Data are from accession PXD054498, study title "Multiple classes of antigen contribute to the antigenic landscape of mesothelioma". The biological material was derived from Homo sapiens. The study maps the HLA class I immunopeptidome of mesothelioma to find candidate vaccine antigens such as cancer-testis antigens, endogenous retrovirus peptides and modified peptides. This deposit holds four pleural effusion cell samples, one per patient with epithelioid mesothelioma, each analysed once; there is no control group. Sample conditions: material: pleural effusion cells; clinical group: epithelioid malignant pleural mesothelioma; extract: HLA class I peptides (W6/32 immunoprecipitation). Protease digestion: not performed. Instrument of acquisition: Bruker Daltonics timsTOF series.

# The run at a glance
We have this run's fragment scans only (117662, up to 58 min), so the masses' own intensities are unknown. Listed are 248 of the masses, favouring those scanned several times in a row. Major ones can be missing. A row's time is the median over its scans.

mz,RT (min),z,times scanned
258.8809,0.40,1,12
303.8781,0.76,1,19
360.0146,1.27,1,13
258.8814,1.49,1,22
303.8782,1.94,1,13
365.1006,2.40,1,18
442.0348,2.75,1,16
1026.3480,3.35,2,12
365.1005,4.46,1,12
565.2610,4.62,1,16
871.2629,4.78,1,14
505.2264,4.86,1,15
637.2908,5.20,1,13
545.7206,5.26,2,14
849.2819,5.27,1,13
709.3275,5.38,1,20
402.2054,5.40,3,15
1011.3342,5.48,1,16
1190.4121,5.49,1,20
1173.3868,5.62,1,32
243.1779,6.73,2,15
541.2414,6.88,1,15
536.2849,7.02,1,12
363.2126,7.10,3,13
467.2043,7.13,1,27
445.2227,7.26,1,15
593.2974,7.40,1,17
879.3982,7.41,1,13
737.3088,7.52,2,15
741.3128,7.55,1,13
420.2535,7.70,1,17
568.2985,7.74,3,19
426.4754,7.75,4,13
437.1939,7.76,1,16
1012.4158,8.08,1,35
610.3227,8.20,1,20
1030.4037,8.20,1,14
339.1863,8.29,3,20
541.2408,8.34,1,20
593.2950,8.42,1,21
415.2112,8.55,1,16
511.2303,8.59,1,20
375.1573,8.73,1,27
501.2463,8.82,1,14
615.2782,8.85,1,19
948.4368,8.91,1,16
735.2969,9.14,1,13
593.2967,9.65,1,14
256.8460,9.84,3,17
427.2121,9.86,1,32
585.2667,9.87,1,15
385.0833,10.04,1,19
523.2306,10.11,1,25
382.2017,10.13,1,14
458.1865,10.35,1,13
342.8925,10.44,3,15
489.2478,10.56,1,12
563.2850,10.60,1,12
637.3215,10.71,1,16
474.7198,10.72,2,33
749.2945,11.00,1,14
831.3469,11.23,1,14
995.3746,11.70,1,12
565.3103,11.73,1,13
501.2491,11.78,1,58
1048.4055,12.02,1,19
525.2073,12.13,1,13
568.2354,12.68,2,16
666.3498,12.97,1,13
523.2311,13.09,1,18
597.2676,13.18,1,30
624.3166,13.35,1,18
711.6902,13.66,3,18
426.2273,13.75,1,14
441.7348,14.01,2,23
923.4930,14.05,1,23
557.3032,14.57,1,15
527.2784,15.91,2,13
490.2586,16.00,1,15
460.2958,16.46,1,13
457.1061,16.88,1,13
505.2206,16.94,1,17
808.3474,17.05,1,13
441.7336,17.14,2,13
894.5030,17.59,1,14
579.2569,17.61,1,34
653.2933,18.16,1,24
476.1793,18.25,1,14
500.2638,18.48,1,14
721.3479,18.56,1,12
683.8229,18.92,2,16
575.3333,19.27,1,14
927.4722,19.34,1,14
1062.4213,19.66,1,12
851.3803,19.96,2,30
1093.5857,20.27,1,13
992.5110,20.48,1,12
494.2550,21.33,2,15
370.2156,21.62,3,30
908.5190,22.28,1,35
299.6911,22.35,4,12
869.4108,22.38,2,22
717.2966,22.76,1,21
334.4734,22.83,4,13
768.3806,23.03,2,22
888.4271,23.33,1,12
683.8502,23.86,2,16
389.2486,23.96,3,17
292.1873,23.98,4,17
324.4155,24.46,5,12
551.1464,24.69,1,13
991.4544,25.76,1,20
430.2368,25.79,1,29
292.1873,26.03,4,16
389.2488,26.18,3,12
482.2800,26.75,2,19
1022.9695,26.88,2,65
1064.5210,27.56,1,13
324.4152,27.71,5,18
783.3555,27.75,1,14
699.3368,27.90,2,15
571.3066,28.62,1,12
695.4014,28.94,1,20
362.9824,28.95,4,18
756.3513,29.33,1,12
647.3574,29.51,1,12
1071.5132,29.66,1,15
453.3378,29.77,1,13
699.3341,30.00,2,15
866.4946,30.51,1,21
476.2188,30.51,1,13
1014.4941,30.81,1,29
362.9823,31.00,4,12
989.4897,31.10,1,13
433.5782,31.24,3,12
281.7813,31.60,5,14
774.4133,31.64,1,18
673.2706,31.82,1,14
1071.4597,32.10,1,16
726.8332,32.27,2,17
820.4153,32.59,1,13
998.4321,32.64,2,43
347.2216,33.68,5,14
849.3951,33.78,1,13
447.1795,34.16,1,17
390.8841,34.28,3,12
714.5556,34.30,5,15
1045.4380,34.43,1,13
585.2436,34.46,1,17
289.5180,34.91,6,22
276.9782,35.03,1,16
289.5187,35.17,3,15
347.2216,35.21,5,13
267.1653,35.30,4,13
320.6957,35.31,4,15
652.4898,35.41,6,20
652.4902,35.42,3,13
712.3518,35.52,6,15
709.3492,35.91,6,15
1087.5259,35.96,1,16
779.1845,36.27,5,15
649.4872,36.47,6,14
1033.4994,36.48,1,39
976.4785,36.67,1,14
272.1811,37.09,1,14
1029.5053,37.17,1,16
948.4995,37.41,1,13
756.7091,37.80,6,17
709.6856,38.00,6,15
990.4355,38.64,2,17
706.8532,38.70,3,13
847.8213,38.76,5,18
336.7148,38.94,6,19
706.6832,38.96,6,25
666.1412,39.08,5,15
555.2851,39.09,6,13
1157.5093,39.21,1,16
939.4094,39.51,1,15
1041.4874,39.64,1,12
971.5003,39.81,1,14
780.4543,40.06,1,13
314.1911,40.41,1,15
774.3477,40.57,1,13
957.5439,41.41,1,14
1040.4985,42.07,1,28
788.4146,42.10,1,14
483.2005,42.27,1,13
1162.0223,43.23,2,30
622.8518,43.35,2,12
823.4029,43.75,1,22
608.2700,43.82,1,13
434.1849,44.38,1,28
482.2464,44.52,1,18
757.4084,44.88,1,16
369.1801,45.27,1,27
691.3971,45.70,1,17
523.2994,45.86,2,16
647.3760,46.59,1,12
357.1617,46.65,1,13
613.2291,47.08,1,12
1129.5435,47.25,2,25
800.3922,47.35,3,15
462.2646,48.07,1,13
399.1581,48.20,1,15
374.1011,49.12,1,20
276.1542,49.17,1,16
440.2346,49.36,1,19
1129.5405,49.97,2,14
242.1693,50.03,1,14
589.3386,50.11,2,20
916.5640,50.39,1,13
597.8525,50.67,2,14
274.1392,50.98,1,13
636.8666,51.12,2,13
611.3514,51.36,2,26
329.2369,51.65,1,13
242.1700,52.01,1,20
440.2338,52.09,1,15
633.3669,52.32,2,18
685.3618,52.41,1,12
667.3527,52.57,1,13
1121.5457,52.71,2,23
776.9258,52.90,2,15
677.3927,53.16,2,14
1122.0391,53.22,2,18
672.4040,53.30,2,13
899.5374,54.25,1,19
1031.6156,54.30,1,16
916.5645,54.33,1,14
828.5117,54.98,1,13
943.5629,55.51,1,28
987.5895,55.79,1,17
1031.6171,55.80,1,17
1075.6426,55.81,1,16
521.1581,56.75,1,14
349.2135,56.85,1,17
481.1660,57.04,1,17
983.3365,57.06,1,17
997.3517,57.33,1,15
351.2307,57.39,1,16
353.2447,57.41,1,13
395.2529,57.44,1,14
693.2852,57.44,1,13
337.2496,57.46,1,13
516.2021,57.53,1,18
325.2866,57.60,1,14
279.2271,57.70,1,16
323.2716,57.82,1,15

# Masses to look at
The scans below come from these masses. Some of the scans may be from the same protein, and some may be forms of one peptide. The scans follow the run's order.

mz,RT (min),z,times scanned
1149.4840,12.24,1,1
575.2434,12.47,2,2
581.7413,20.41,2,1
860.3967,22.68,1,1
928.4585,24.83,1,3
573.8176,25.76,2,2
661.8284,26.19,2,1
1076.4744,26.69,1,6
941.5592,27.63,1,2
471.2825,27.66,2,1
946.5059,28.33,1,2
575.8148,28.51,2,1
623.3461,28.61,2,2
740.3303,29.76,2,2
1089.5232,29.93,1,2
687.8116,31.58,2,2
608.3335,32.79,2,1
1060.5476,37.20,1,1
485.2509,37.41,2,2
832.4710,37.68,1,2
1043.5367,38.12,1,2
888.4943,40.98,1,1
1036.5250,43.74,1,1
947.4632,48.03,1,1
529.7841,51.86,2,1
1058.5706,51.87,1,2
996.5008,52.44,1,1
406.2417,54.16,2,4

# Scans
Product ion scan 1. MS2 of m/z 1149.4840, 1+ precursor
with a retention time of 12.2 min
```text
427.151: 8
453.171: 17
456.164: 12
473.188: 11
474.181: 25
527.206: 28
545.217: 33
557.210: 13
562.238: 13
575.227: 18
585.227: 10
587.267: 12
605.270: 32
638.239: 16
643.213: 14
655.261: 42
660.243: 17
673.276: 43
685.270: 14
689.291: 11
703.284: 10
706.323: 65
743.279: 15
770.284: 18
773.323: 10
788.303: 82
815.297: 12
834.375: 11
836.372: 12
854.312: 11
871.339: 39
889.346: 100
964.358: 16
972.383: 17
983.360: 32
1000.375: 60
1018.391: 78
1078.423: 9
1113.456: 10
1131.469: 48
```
Fragment matches:
605.270  y5
706.323  y6 +T
834.375  y7 +Q
545.217  b5
673.276  b6 +Q
788.303  b7 +D
889.346  b8 +T
1018.391  b9 +E
587.267  y5-H2O
689.291  y6-NH3
527.206  b5-H2O
655.261  b6-H2O
770.284  b7-H2O
871.339  b8-H2O
1000.375  b9-H2O
1131.469  parent-H2O
474.181  int QDTE
Candidate: GEEQTQDTEL
How sure: 99%

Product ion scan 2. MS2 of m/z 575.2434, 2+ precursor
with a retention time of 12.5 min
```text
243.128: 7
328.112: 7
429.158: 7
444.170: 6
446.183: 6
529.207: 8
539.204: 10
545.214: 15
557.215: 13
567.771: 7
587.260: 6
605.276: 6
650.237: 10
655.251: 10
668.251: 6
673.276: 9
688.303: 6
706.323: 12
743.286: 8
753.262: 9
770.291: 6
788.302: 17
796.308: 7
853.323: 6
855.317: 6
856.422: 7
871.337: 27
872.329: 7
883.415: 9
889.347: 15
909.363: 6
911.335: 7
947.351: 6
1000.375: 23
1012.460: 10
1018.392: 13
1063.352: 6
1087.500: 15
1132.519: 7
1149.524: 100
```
Same neutral mass as scan 1, in a different charge state and at about the same time. Recurring here: that scan's b5, b6, b7, b8, b9, y5 and y6.
Fragment matches:
605.276  y5
706.323  y6 +T
444.170  b4
545.214  b5 +T
673.276  b6 +Q
788.302  b7 +D
889.347  b8 +T
1018.392  b9 +E
243.128  y2-H2O
587.260  y5-H2O
770.291  b7-H2O
871.337  b8-H2O
872.329  b8-NH3
1000.375  b9-H2O
446.183  int TQDT
Candidate: GEEQTQDTEL
How sure: 99%

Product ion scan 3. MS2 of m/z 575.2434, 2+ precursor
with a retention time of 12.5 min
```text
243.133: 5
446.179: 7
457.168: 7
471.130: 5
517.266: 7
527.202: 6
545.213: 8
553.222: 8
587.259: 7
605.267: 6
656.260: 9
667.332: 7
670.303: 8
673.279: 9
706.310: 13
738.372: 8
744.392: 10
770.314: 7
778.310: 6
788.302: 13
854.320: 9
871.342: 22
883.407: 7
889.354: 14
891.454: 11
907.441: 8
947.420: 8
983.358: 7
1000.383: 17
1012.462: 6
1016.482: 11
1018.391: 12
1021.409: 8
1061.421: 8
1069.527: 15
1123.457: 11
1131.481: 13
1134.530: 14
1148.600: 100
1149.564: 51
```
Same precursor as scan 2 and at about the same time. Recurring here: that scan's b5, b6, b7, b8, b9, y5 and y6.
Fragment matches:
605.267  y5
706.310  y6 +T
545.213  b5
673.279  b6 +Q
788.302  b7 +D
889.354  b8 +T
1018.391  b9 +E
243.133  y2-H2O
587.259  y5-H2O
527.202  b5-H2O
656.260  b6-NH3
770.314  b7-H2O
871.342  b8-H2O
1000.383  b9-H2O
446.179  int TQDT
Candidate: GEEQTQDTEL
How sure: 99%

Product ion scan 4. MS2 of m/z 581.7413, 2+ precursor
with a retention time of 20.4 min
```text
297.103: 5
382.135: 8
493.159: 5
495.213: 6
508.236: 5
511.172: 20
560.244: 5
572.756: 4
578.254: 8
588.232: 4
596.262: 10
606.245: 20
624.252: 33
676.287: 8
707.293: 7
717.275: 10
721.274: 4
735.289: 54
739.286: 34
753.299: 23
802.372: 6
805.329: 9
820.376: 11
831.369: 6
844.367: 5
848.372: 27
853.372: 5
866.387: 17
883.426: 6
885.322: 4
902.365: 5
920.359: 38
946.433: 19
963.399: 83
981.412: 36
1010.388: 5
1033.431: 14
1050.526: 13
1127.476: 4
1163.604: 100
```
Fragment matches:
297.103  y2 +DY
676.287  y5 +HEL
805.329  y6 +E
920.359  y7 +D
1033.431  y8 +L
624.252  b5
753.299  b6 +E
866.387  b7 +L
981.412  b8 +D
902.365  y7-H2O
606.245  b5-H2O
735.289  b6-H2O
848.372  b7-H2O
963.399  b8-H2O
596.262  a5
572.756  parent-H2O 2+
382.135  int DEH
495.213  int LDEH
511.172  int DEHE
Candidate: ELDEHELDY
How sure: 99%

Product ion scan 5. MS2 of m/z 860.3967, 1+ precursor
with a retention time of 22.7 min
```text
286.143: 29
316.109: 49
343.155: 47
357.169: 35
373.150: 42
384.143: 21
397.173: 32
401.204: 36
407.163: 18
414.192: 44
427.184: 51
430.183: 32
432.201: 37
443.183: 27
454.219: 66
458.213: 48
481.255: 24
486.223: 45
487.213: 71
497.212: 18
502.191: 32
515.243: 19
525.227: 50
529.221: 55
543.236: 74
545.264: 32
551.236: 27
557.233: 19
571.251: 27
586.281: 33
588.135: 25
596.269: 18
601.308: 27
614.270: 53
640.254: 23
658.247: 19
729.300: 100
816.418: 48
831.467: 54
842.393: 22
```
Fragment matches:
432.201  y5
316.109  b3 +AED
486.223  b5 +LG
543.236  b6 +G
614.270  b7 +A
729.300  b8 +D
357.169  y4-H2O
414.192  y5-H2O
525.227  b6-H2O
596.269  b7-H2O
458.213  a5
515.243  a6
586.281  a7
842.393  parent-H2O
343.155  int DLGG
Candidate: AEDLGGADL
How sure: 99%

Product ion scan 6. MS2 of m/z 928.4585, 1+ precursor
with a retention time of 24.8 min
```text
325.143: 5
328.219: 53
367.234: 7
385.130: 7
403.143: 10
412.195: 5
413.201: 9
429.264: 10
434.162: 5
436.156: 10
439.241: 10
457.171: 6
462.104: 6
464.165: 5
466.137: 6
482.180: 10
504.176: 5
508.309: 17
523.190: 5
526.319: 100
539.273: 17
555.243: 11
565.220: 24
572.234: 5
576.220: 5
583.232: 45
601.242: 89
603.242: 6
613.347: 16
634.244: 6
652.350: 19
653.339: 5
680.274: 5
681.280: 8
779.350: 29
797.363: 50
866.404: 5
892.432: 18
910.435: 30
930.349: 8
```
Fragment matches:
328.219  y3 +PVL
429.264  y4 +T
526.319  y5 +P
613.347  y6 +S
403.143  b4
601.242  b6 +PT
797.363  b8 +PV
508.309  y5-H2O
652.350  y7-H2O
385.130  b4-H2O
482.180  b5-H2O
583.232  b6-H2O
680.274  b7-H2O
779.350  b8-H2O
910.435  parent-H2O
Candidate: EEGSPTPVL
How sure: 99%

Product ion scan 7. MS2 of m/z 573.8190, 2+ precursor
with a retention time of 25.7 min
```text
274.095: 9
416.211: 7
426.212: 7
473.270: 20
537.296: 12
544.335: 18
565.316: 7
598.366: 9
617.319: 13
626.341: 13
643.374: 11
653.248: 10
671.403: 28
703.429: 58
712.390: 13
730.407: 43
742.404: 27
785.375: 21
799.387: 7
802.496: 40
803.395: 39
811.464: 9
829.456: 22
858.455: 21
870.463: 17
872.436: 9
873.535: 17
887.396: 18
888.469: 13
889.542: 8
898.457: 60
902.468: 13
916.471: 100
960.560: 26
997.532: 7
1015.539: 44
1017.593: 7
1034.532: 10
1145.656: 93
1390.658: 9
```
Fragment matches:
703.429  y7
802.496  y8 +V
873.535  y9 +A
960.560  y10 +S
274.095  b3 +GES
803.395  b9
916.471  b10 +L
1015.539  b11 +V
785.375  b9-H2O
898.457  b10-H2O
997.532  b11-H2O
888.469  a10
565.316  parent-NH3 2+
Candidate: GESAVGKSSLVL
How sure: 99%

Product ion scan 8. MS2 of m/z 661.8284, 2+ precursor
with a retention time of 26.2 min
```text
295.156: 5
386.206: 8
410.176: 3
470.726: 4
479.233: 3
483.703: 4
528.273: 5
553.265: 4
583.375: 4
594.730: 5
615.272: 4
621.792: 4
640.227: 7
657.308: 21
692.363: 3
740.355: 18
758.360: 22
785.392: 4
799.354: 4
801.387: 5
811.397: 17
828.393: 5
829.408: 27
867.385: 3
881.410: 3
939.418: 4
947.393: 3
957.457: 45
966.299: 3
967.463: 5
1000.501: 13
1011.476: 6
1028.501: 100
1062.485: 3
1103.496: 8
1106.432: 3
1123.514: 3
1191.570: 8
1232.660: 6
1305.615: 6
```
Fragment matches:
295.156  y2 +YL
528.273  b4
657.308  b5 +E
758.360  b6 +T
829.408  b7 +A
957.457  b8 +Q
479.233  b8 2+
1028.501  b9 +A
1191.570  b10 +Y
740.355  b6-H2O
811.397  b7-H2O
939.418  b8-H2O
470.726  b8-NH3 2+
1011.476  b9-NH3
1000.501  a9
Candidate: REEIETAQAYL
How sure: 99%

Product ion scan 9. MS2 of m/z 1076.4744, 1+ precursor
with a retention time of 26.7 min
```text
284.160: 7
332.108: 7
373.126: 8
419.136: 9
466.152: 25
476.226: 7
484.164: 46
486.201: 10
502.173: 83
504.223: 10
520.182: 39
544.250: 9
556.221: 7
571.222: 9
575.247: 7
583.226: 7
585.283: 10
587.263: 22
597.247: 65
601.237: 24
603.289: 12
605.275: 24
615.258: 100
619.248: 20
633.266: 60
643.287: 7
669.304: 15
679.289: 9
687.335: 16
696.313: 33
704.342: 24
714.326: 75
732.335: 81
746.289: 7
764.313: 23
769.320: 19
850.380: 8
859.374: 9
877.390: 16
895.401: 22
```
Fragment matches:
332.108  b3 +ESD
419.136  b4 +S
520.182  b5 +T
633.266  b6 +I
732.335  b7 +V
895.401  b8 +Y
502.173  b5-H2O
615.258  b6-H2O
714.326  b7-H2O
877.390  b8-H2O
605.275  a6
704.342  a7
Candidate: ESDSTIVYY
How sure: 99%

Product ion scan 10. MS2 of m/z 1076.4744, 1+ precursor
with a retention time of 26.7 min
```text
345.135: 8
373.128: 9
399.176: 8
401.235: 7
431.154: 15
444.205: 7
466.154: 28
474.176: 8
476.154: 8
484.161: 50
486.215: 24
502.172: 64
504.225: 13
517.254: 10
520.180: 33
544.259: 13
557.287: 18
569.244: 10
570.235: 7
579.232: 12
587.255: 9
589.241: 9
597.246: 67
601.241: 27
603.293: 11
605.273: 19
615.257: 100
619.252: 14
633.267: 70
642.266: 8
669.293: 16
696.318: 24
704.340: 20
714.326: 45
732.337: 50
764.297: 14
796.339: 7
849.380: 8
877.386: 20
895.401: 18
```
The same precursor as scan 9 and at about the same time. Recurring here: that scan's b5, b6, b7 and b8.
Fragment matches:
345.135  y2 +YY
444.205  y3 +V
557.287  y4 +I
520.180  b5
633.267  b6 +I
732.337  b7 +V
895.401  b8 +Y
502.172  b5-H2O
615.257  b6-H2O
714.326  b7-H2O
877.386  b8-H2O
605.273  a6
704.340  a7
401.235  int STIV
Candidate: ESDSTIVYY
How sure: 99%

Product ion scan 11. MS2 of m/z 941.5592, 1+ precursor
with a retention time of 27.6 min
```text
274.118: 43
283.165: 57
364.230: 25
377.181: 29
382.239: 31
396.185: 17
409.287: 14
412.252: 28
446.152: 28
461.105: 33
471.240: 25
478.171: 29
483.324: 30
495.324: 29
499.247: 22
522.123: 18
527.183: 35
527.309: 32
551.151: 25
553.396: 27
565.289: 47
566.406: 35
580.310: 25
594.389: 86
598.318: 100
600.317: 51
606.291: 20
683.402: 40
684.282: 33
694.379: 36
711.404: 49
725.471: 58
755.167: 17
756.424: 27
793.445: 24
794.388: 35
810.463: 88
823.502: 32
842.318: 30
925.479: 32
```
Fragment matches:
725.471  y7
499.247  b5
598.318  b6 +V
711.404  b7 +I
810.463  b8 +V
580.310  b6-H2O
694.379  b7-NH3
793.445  b8-NH3
683.402  a7
382.239  int PGKV
495.324  int PGKVI
594.389  int PGKVIV
Candidate: SEPGKVIVL
How sure: 95%

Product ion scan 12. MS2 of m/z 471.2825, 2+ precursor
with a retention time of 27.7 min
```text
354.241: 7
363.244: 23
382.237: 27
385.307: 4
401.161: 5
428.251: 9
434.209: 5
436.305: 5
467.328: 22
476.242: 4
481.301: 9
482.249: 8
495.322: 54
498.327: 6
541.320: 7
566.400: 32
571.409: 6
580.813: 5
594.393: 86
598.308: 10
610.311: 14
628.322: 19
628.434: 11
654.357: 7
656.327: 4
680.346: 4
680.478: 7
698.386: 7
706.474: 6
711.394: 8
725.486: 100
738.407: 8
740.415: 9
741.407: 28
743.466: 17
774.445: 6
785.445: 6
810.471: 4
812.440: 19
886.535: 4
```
Same neutral mass as scan 11, at another charge and at about the same time. The peaks in common include scan 11's b6, b7, b8 and y7.
Fragment matches:
571.409  y5
628.434  y6 +G
725.486  y7 +P
363.244  y7 2+
598.308  b6
711.394  b7 +I
810.471  b8 +V
382.237  int PGKV
495.322  int PGKVI
594.393  int PGKVIV
Candidate: SEPGKVIVL
How sure: 99%
Another precursor seems to contribute: AEAEKVLAL, charge 2, m/z 472.27; its peaks: b4 401.161, b6 628.322, b7 741.407, y7 743.466, b8 812.440

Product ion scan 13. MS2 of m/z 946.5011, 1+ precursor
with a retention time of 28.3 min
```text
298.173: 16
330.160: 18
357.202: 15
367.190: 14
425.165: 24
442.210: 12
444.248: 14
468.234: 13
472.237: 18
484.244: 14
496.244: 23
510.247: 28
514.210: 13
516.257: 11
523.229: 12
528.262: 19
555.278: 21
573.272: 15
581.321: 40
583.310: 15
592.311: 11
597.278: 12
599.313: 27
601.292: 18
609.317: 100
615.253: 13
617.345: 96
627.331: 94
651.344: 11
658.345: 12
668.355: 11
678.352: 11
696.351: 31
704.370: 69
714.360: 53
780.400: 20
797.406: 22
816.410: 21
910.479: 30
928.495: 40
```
Fragment matches:
617.345  y6
704.370  y7 +S
330.160  b3 +LES
528.262  b5 +PT
627.331  b6 +V
714.360  b7 +S
510.247  b5-H2O
609.317  b6-H2O
696.351  b7-H2O
797.406  b8-H2O
928.495  parent-H2O
298.173  int PTV
Candidate: LESPTVSTL
How sure: 99%

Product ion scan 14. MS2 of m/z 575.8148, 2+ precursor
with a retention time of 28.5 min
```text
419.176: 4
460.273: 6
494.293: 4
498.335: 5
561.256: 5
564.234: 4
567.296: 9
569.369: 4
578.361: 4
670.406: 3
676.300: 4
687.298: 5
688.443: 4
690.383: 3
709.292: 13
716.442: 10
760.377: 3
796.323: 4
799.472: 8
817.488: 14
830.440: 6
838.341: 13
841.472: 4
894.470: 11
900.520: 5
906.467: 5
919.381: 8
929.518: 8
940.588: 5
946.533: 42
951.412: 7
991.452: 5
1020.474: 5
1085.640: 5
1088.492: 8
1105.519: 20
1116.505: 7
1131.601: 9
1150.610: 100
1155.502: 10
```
Fragment matches:
894.470  y7
498.335  b4
569.369  b5 +A
716.442  b6 +F
817.488  b7 +T
946.533  b8 +E
564.234  y4-H2O
799.472  b7-H2O
929.518  b8-NH3
688.443  a6
567.296  parent-NH3 2+
1150.610  parent
Candidate: KQKIAFTEW
How sure: 99%

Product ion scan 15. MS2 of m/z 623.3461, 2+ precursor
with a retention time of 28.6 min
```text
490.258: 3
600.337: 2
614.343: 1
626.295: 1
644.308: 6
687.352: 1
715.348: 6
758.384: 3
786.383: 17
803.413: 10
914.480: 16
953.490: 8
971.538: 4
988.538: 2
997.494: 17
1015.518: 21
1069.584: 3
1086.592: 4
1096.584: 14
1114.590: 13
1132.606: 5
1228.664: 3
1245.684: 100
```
Fragment matches:
988.538  y9
644.308  b5
715.348  b6 +A
786.383  b7 +A
914.480  b8 +K
1015.518  b9 +T
1114.590  b10 +V
626.295  b5-H2O
1096.584  b10-H2O
687.352  a6
758.384  a7
1086.592  a10
614.343  parent-H2O 2+
1245.684  parent
Candidate: RTWAEAAKTVL
How sure: 99%

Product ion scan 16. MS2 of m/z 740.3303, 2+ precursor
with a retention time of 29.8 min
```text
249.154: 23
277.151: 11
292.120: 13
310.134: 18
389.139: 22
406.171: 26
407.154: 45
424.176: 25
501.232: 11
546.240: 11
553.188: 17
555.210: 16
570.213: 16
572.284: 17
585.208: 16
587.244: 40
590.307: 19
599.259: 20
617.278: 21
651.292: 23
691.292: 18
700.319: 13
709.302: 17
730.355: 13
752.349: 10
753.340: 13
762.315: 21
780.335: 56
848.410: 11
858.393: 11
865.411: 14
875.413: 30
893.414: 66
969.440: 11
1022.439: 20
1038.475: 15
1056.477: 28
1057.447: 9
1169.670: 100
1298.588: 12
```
Fragment matches:
310.134  y2 +QY
424.176  y3 +N
587.244  y4 +Y
700.319  y5 +L
277.151  b2 +YL
709.302  b6
780.335  b7 +A
893.414  b8 +L
1056.477  b9 +Y
1298.588  b11 +NQ
406.171  y3-H2O
407.154  y3-NH3
570.213  y4-NH3
969.440  y8-H2O
1057.447  y9-NH3
691.292  b6-H2O
762.315  b7-H2O
875.413  b8-H2O
1038.475  b9-H2O
249.154  a2
865.411  a8
Candidate: YLESSEALYNQY
How sure: 99%

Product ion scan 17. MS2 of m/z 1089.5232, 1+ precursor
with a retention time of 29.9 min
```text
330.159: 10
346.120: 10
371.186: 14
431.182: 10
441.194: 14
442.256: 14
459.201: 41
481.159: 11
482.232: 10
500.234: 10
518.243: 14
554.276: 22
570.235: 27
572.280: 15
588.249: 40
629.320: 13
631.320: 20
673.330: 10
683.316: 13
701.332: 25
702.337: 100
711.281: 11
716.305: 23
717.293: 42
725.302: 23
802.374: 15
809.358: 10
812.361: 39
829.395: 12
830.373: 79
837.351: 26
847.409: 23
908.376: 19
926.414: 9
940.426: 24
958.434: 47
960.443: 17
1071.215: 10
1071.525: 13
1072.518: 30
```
Fragment matches:
518.243  y4
631.320  y5 +L
847.409  y7 +SE
330.159  b3 +LES
459.201  b4 +E
572.280  b5 +L
701.332  b6 +E
830.373  b7 +E
958.434  b8 +Q
371.186  y3-H2O
500.234  y4-H2O
829.395  y7-H2O
441.194  b4-H2O
554.276  b5-H2O
683.316  b6-H2O
812.361  b7-H2O
940.426  b8-H2O
673.330  a6
802.374  a7
1071.525  parent-H2O
1072.518  parent-NH3
346.120  int ESE
Candidate: LESELEEQL
How sure: 99%

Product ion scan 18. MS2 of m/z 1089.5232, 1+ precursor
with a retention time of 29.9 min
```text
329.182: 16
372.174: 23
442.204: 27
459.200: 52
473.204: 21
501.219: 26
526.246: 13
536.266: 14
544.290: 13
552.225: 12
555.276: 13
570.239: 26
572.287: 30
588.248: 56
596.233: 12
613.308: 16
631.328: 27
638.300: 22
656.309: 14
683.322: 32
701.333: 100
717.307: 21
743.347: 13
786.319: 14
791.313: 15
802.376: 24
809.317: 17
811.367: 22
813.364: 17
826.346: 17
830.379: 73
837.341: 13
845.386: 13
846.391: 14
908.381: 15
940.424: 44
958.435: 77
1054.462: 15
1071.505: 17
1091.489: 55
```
Fragment matches:
631.328  y5
588.248  b5
701.333  b6 +I
830.379  b7 +E
958.435  b8 +Q
743.347  y6-NH3
570.239  b5-H2O
683.322  b6-H2O
940.424  b8-H2O
802.376  a7
1071.505  parent-H2O
372.174  int EEI
501.219  int EEEI
Candidate: LSEEEIEQI
How sure: 75%
Other contenders: LESELEEQL (confidence 15%)

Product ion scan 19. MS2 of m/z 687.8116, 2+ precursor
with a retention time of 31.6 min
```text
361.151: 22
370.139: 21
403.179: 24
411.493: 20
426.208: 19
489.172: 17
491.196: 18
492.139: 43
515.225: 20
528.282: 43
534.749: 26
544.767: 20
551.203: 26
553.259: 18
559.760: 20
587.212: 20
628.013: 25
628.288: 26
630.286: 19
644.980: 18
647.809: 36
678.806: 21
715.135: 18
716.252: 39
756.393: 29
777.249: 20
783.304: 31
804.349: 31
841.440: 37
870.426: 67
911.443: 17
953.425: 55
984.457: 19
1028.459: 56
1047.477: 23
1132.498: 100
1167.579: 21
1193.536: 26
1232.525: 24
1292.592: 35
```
Fragment matches:
528.282  y4
756.393  y6 +DI
1132.498  y9 +DM(+15.99)N
716.252  b6-H2O
911.443  b8-CH4SO
678.806  parent-H2O 2+
492.139  int DM(+15.99)ND
Candidate: EIDM(+15.99)NDIKAFY
How sure: 99%

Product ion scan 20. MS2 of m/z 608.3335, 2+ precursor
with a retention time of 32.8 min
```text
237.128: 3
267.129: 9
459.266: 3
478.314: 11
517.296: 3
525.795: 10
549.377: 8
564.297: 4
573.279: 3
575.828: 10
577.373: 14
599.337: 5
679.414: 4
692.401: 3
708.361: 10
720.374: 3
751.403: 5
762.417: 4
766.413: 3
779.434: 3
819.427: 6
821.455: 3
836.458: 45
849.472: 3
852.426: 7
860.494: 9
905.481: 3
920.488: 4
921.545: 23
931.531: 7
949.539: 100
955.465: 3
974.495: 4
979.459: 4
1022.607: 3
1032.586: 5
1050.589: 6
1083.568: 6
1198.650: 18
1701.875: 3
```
Fragment matches:
267.129  y2 +TF
974.495  y9
478.314  b4
577.373  b5 +V
692.401  b6 +D
779.434  b7 +S
836.458  b8 +G
949.539  b9 +L
1050.589  b10 +T
525.795  b10 2+
762.417  b7-NH3
819.427  b8-NH3
931.531  b9-H2O
1032.586  b10-H2O
549.377  a5
921.545  a9
599.337  parent-H2O 2+
237.128  int HV
Candidate: KIHVVDSGLTF
How sure: 99%

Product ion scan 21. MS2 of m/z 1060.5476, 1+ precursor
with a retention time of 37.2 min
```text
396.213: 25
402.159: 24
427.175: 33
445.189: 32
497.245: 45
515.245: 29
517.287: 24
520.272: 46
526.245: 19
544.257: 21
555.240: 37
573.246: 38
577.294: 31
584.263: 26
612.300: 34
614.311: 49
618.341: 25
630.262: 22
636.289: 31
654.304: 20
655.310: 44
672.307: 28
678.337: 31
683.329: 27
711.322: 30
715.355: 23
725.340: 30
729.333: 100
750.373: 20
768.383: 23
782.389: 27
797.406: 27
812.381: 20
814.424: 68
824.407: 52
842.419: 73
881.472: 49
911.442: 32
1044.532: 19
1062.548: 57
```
Fragment matches:
517.287  y5
618.341  y6 +T
544.257  b5
672.307  b6 +Q
729.333  b7 +G
842.419  b8 +L
715.355  y7-H2O
814.424  y8-H2O
526.245  b5-H2O
654.304  b6-H2O
711.322  b7-H2O
824.407  b8-H2O
911.442  b9-H2O
402.159  int DTQG
445.189  int EVDT
Candidate: VEVDTQGLSL
How sure: 99%

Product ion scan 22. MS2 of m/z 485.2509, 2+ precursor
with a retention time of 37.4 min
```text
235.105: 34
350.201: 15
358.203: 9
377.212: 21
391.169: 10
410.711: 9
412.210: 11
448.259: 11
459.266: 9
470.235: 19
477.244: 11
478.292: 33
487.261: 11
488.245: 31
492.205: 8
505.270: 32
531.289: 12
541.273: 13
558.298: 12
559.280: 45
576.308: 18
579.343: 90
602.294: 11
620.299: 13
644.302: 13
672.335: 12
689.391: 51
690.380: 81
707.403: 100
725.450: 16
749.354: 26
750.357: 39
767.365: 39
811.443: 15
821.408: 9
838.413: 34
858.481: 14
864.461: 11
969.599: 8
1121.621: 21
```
Fragment matches:
350.201  y3 +FAL
478.292  y4 +K
579.343  y5 +T
707.403  y6 +Q
391.169  b3 +DFQ
492.205  b4 +T
620.299  b5 +K
767.365  b6 +F
838.413  b7 +A
689.391  y6-H2O
690.380  y6-NH3
602.294  b5-H2O
749.354  b6-H2O
750.357  b6-NH3
410.711  b7-H2O 2+
235.105  a2
358.203  int QTK
377.212  int TKF
448.259  int TKFA
505.270  int FQTK
Candidate: DFQTKFAL
How sure: 99%

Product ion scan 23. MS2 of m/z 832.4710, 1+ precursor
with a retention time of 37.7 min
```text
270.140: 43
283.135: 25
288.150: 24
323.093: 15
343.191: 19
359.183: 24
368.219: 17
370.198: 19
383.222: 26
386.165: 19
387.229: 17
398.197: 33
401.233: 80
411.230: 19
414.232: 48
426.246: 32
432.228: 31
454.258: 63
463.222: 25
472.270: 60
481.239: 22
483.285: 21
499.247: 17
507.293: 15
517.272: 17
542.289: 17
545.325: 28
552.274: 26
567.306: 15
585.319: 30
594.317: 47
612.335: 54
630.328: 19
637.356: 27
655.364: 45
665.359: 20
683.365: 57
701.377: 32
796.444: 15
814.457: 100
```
Fragment matches:
432.228  y5
545.325  y6 +L
288.150  b3 +SSI
401.233  b4 +L
472.270  b5 +A
630.328  b7 +GT
701.377  b8 +A
343.191  y4-H2O
414.232  y5-H2O
383.222  b4-H2O
454.258  b5-H2O
612.335  b7-H2O
683.365  b8-H2O
814.457  parent-H2O
Candidate: SSILAGTAL
How sure: 95%

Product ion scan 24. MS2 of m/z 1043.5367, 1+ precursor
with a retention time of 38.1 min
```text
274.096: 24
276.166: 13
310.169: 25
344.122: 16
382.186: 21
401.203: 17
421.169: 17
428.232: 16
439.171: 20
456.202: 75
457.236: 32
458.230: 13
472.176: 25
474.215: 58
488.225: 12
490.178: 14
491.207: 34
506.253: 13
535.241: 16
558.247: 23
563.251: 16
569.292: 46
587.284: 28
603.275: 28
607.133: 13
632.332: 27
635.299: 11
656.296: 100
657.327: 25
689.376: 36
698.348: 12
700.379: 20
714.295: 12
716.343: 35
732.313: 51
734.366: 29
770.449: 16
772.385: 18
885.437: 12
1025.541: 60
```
Fragment matches:
310.169  y2 +KY
457.236  y3 +F
657.327  y5 +SI
770.449  y6 +L
885.437  y7 +D
274.096  b3 +GTD
474.215  b5 +LS
587.284  b6 +I
734.366  b7 +F
456.202  b5-H2O
569.292  b6-H2O
716.343  b7-H2O
1025.541  parent-H2O
276.166  int FK
Candidate: GTDLSIFKY
How sure: 99%

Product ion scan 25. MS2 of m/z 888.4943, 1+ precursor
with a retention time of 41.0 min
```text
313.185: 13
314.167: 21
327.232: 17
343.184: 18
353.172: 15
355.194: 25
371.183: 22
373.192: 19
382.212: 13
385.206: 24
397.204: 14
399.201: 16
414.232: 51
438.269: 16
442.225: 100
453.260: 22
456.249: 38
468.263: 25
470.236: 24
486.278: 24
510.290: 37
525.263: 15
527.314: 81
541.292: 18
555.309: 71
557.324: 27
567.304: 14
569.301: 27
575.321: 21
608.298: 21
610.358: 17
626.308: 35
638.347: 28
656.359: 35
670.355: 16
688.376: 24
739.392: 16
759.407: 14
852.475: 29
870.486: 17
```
Fragment matches:
575.321  y6
314.167  b3 +AEL
385.206  b4 +A
442.225  b5 +G
555.309  b6 +I
656.359  b7 +T
486.278  y5-H2O
557.324  y6-H2O
638.347  b7-H2O
739.392  b8-H2O
414.232  a5
527.314  a6
870.486  parent-H2O
371.183  int ELAG
Candidate: AELAGITTL
How sure: 99%

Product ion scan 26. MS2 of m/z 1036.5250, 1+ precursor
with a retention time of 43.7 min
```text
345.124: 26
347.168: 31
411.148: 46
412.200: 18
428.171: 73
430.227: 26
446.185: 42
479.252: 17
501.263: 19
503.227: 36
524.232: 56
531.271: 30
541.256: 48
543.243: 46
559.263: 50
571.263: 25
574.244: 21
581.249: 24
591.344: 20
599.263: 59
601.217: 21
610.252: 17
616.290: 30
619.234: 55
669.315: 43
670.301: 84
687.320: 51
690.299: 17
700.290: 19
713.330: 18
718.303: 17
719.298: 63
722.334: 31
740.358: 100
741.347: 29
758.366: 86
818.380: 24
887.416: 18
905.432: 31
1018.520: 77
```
Fragment matches:
591.344  y6
446.185  b4
559.263  b5 +I
616.290  b6 +G
687.320  b7 +A
758.366  b8 +A
905.432  b9 +F
541.256  b5-H2O
599.263  b6-NH3
669.315  b7-H2O
670.301  b7-NH3
740.358  b8-H2O
741.347  b8-NH3
887.416  b9-H2O
531.271  a5
1018.520  parent-H2O
347.168  int GAAF
Candidate: QESTIGAAFL
How sure: 99%

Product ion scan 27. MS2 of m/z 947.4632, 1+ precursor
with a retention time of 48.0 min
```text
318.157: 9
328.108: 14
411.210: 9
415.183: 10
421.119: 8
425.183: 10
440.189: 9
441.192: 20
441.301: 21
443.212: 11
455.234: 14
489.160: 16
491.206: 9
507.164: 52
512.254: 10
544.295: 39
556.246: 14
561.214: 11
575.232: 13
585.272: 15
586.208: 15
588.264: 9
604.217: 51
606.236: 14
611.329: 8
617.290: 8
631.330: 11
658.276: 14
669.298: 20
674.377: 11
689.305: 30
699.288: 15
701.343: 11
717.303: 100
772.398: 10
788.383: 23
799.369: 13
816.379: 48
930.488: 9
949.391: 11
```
Fragment matches:
441.301  y4
507.164  b4
604.217  b5 +P
717.303  b6 +L
816.379  b7 +V
489.160  b4-H2O
586.208  b5-H2O
699.288  b6-H2O
689.305  a6
788.383  a7
328.108  int DDP
441.192  int DDPL
Candidate: FEDDPLVL
How sure: 99%

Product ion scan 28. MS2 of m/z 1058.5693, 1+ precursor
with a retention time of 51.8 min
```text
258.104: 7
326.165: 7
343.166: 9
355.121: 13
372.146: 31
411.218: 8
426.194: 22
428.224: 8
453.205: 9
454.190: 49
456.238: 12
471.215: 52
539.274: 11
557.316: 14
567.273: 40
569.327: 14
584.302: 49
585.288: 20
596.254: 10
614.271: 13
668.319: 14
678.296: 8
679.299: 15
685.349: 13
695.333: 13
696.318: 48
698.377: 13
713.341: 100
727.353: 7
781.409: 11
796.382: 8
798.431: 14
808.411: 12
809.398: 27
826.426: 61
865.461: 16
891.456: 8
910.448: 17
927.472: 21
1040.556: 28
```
Fragment matches:
258.104  b2 +QE
372.146  b3 +N
471.215  b4 +V
584.302  b5 +L
713.341  b6 +E
826.426  b7 +I
927.472  b8 +T
453.205  b4-H2O
454.190  b4-NH3
567.273  b5-NH3
695.333  b6-H2O
696.318  b6-NH3
808.411  b7-H2O
809.398  b7-NH3
910.448  b8-NH3
685.349  a6
798.431  a7
1040.556  parent-H2O
456.238  int ENVL
Candidate: QENVLEITL
How sure: 99%

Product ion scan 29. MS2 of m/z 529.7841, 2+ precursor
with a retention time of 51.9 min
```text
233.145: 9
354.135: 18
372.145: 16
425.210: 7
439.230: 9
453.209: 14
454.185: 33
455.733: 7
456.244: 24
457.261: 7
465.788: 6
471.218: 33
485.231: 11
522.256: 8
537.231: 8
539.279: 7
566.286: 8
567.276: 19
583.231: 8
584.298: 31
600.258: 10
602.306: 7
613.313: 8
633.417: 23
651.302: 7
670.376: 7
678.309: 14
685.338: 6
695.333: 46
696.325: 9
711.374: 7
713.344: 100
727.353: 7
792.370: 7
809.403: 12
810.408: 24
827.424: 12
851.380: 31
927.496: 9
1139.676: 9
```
Same neutral mass as scan 28, at another charge and at about the same time. The peaks in common include that scan's b3, b4, b5 and b6.
Fragment matches:
233.145  y2 +TL
372.145  b3 +QEN
471.218  b4 +V
584.298  b5 +L
713.344  b6 +E
927.496  b8 +IT
457.261  y4-H2O
354.135  b3-H2O
453.209  b4-H2O
454.185  b4-NH3
566.286  b5-H2O
567.276  b5-NH3
695.333  b6-H2O
696.325  b6-NH3
809.403  b7-NH3
685.338  a6
456.244  int ENVL
Candidate: QENVLEITL
How sure: 99%

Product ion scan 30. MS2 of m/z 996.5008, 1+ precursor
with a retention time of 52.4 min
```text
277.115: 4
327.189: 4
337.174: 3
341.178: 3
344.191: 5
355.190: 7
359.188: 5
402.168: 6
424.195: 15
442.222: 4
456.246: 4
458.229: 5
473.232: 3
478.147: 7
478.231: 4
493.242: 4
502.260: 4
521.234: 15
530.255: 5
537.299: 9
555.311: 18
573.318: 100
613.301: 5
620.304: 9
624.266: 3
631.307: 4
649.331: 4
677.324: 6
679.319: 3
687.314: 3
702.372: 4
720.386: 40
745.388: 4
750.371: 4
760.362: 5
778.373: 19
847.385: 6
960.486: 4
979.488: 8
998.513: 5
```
Fragment matches:
573.318  y6
720.386  y7 +F
277.115  b2 +FE
521.234  b4 +FP
620.304  b5 +V
677.324  b6 +G
778.373  b7 +T
359.188  y4-H2O
555.311  y6-H2O
702.372  y7-H2O
760.362  b7-H2O
847.385  b8-H2O
493.242  a4
649.331  a6
750.371  a7
344.191  int FPV
355.190  int PVGT
442.222  int PVGTS
473.232  int EFPV
Candidate: FEFPVGTSL
How sure: 99%

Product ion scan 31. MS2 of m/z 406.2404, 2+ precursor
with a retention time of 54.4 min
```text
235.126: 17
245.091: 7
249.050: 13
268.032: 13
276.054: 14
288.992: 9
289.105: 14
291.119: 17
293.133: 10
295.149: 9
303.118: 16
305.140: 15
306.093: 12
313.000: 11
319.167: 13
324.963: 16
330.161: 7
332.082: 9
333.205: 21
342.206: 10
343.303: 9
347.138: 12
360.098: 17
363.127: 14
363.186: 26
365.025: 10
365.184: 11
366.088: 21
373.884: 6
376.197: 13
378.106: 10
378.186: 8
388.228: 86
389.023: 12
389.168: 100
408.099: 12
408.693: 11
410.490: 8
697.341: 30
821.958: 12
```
Fragment matches: -
Candidate: unidentified

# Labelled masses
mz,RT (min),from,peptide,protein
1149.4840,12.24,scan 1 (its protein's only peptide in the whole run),GEEQTQDTEL,HLA-F (rests on one peptide)
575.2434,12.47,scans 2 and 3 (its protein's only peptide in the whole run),GEEQTQDTEL,HLA-F (rests on one peptide)
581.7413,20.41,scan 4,ELDEHELDY,ZC3H18
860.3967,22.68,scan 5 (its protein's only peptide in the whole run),AEDLGGADL,MCCC2 (rests on one peptide)
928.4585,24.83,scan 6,EEGSPTPVL,MEN1
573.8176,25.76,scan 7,GESAVGKSSLVL,RAB5A (or a close relative)
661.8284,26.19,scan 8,REEIETAQAYL,KIFBP
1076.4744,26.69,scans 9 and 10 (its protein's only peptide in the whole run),ESDSTIVYY,TSEN15 (rests on one peptide)
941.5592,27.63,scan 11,SEPGKVIVL,IFIH1
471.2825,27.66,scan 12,SEPGKVIVL,IFIH1
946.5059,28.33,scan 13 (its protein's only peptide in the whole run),LESPTVSTL,PYCR2 (rests on one peptide)
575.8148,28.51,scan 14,KQKIAFTEW,SMARCA5
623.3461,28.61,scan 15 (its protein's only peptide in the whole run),RTWAEAAKTVL,ASXL2 (rests on one peptide)
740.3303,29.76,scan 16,YLESSEALYNQY,KIFBP
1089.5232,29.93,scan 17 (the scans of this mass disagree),LESELEEQL,PCNT
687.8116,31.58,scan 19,EIDM(+15.99)NDIKAFY,ANXA1
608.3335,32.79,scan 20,KIHVVDSGLTF,PLA2G4A
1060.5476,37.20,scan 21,VEVDTQGLSL,FCSK
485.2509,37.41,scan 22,DFQTKFAL,MYD88
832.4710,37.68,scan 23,SSILAGTAL,FCSK
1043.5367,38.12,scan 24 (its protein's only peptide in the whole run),GTDLSIFKY,VPS50 (rests on one peptide)
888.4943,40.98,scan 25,AELAGITTL,MYD88
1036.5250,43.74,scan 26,QESTIGAAFL,RAB5A (or a close relative)
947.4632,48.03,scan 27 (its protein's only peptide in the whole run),FEDDPLVL,HTATSF1 (rests on one peptide)
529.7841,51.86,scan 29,QENVLEITL,PLA2G4A
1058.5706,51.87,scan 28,QENVLEITL,PLA2G4A
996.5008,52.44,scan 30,FEFPVGTSL,CR1
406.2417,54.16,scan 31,unknown,-

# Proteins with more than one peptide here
- Scans 7 and 26: 2 peptides of Ras-related protein Rab-5A (RAB5A, P20339). These scans cover residues 27-38 and 49-58 of its 215 residues. Each could also come from a close relative.
- Scans 8 and 16: 2 peptides of KIF-binding protein (KIFBP, Q96EK5). These scans cover residues 152-172 of its 621 residues.
- Scans 20, 28 and 29: 2 peptides of Cytosolic phospholipase A2 (PLA2G4A, P47712). These scans cover residues 83-91 and 544-554 of its 749 residues.
- Scans 21 and 23: 2 peptides of L-fucose kinase (FCSK, Q8N0W3). These scans cover residues 843-851 and 1061-1070 of its 1084 residues.
- Scans 22 and 25: 2 peptides of Myeloid differentiation primary response protein MyD88 (MYD88, Q99836). These scans cover residues 142-150 and 234-241 of its 296 residues.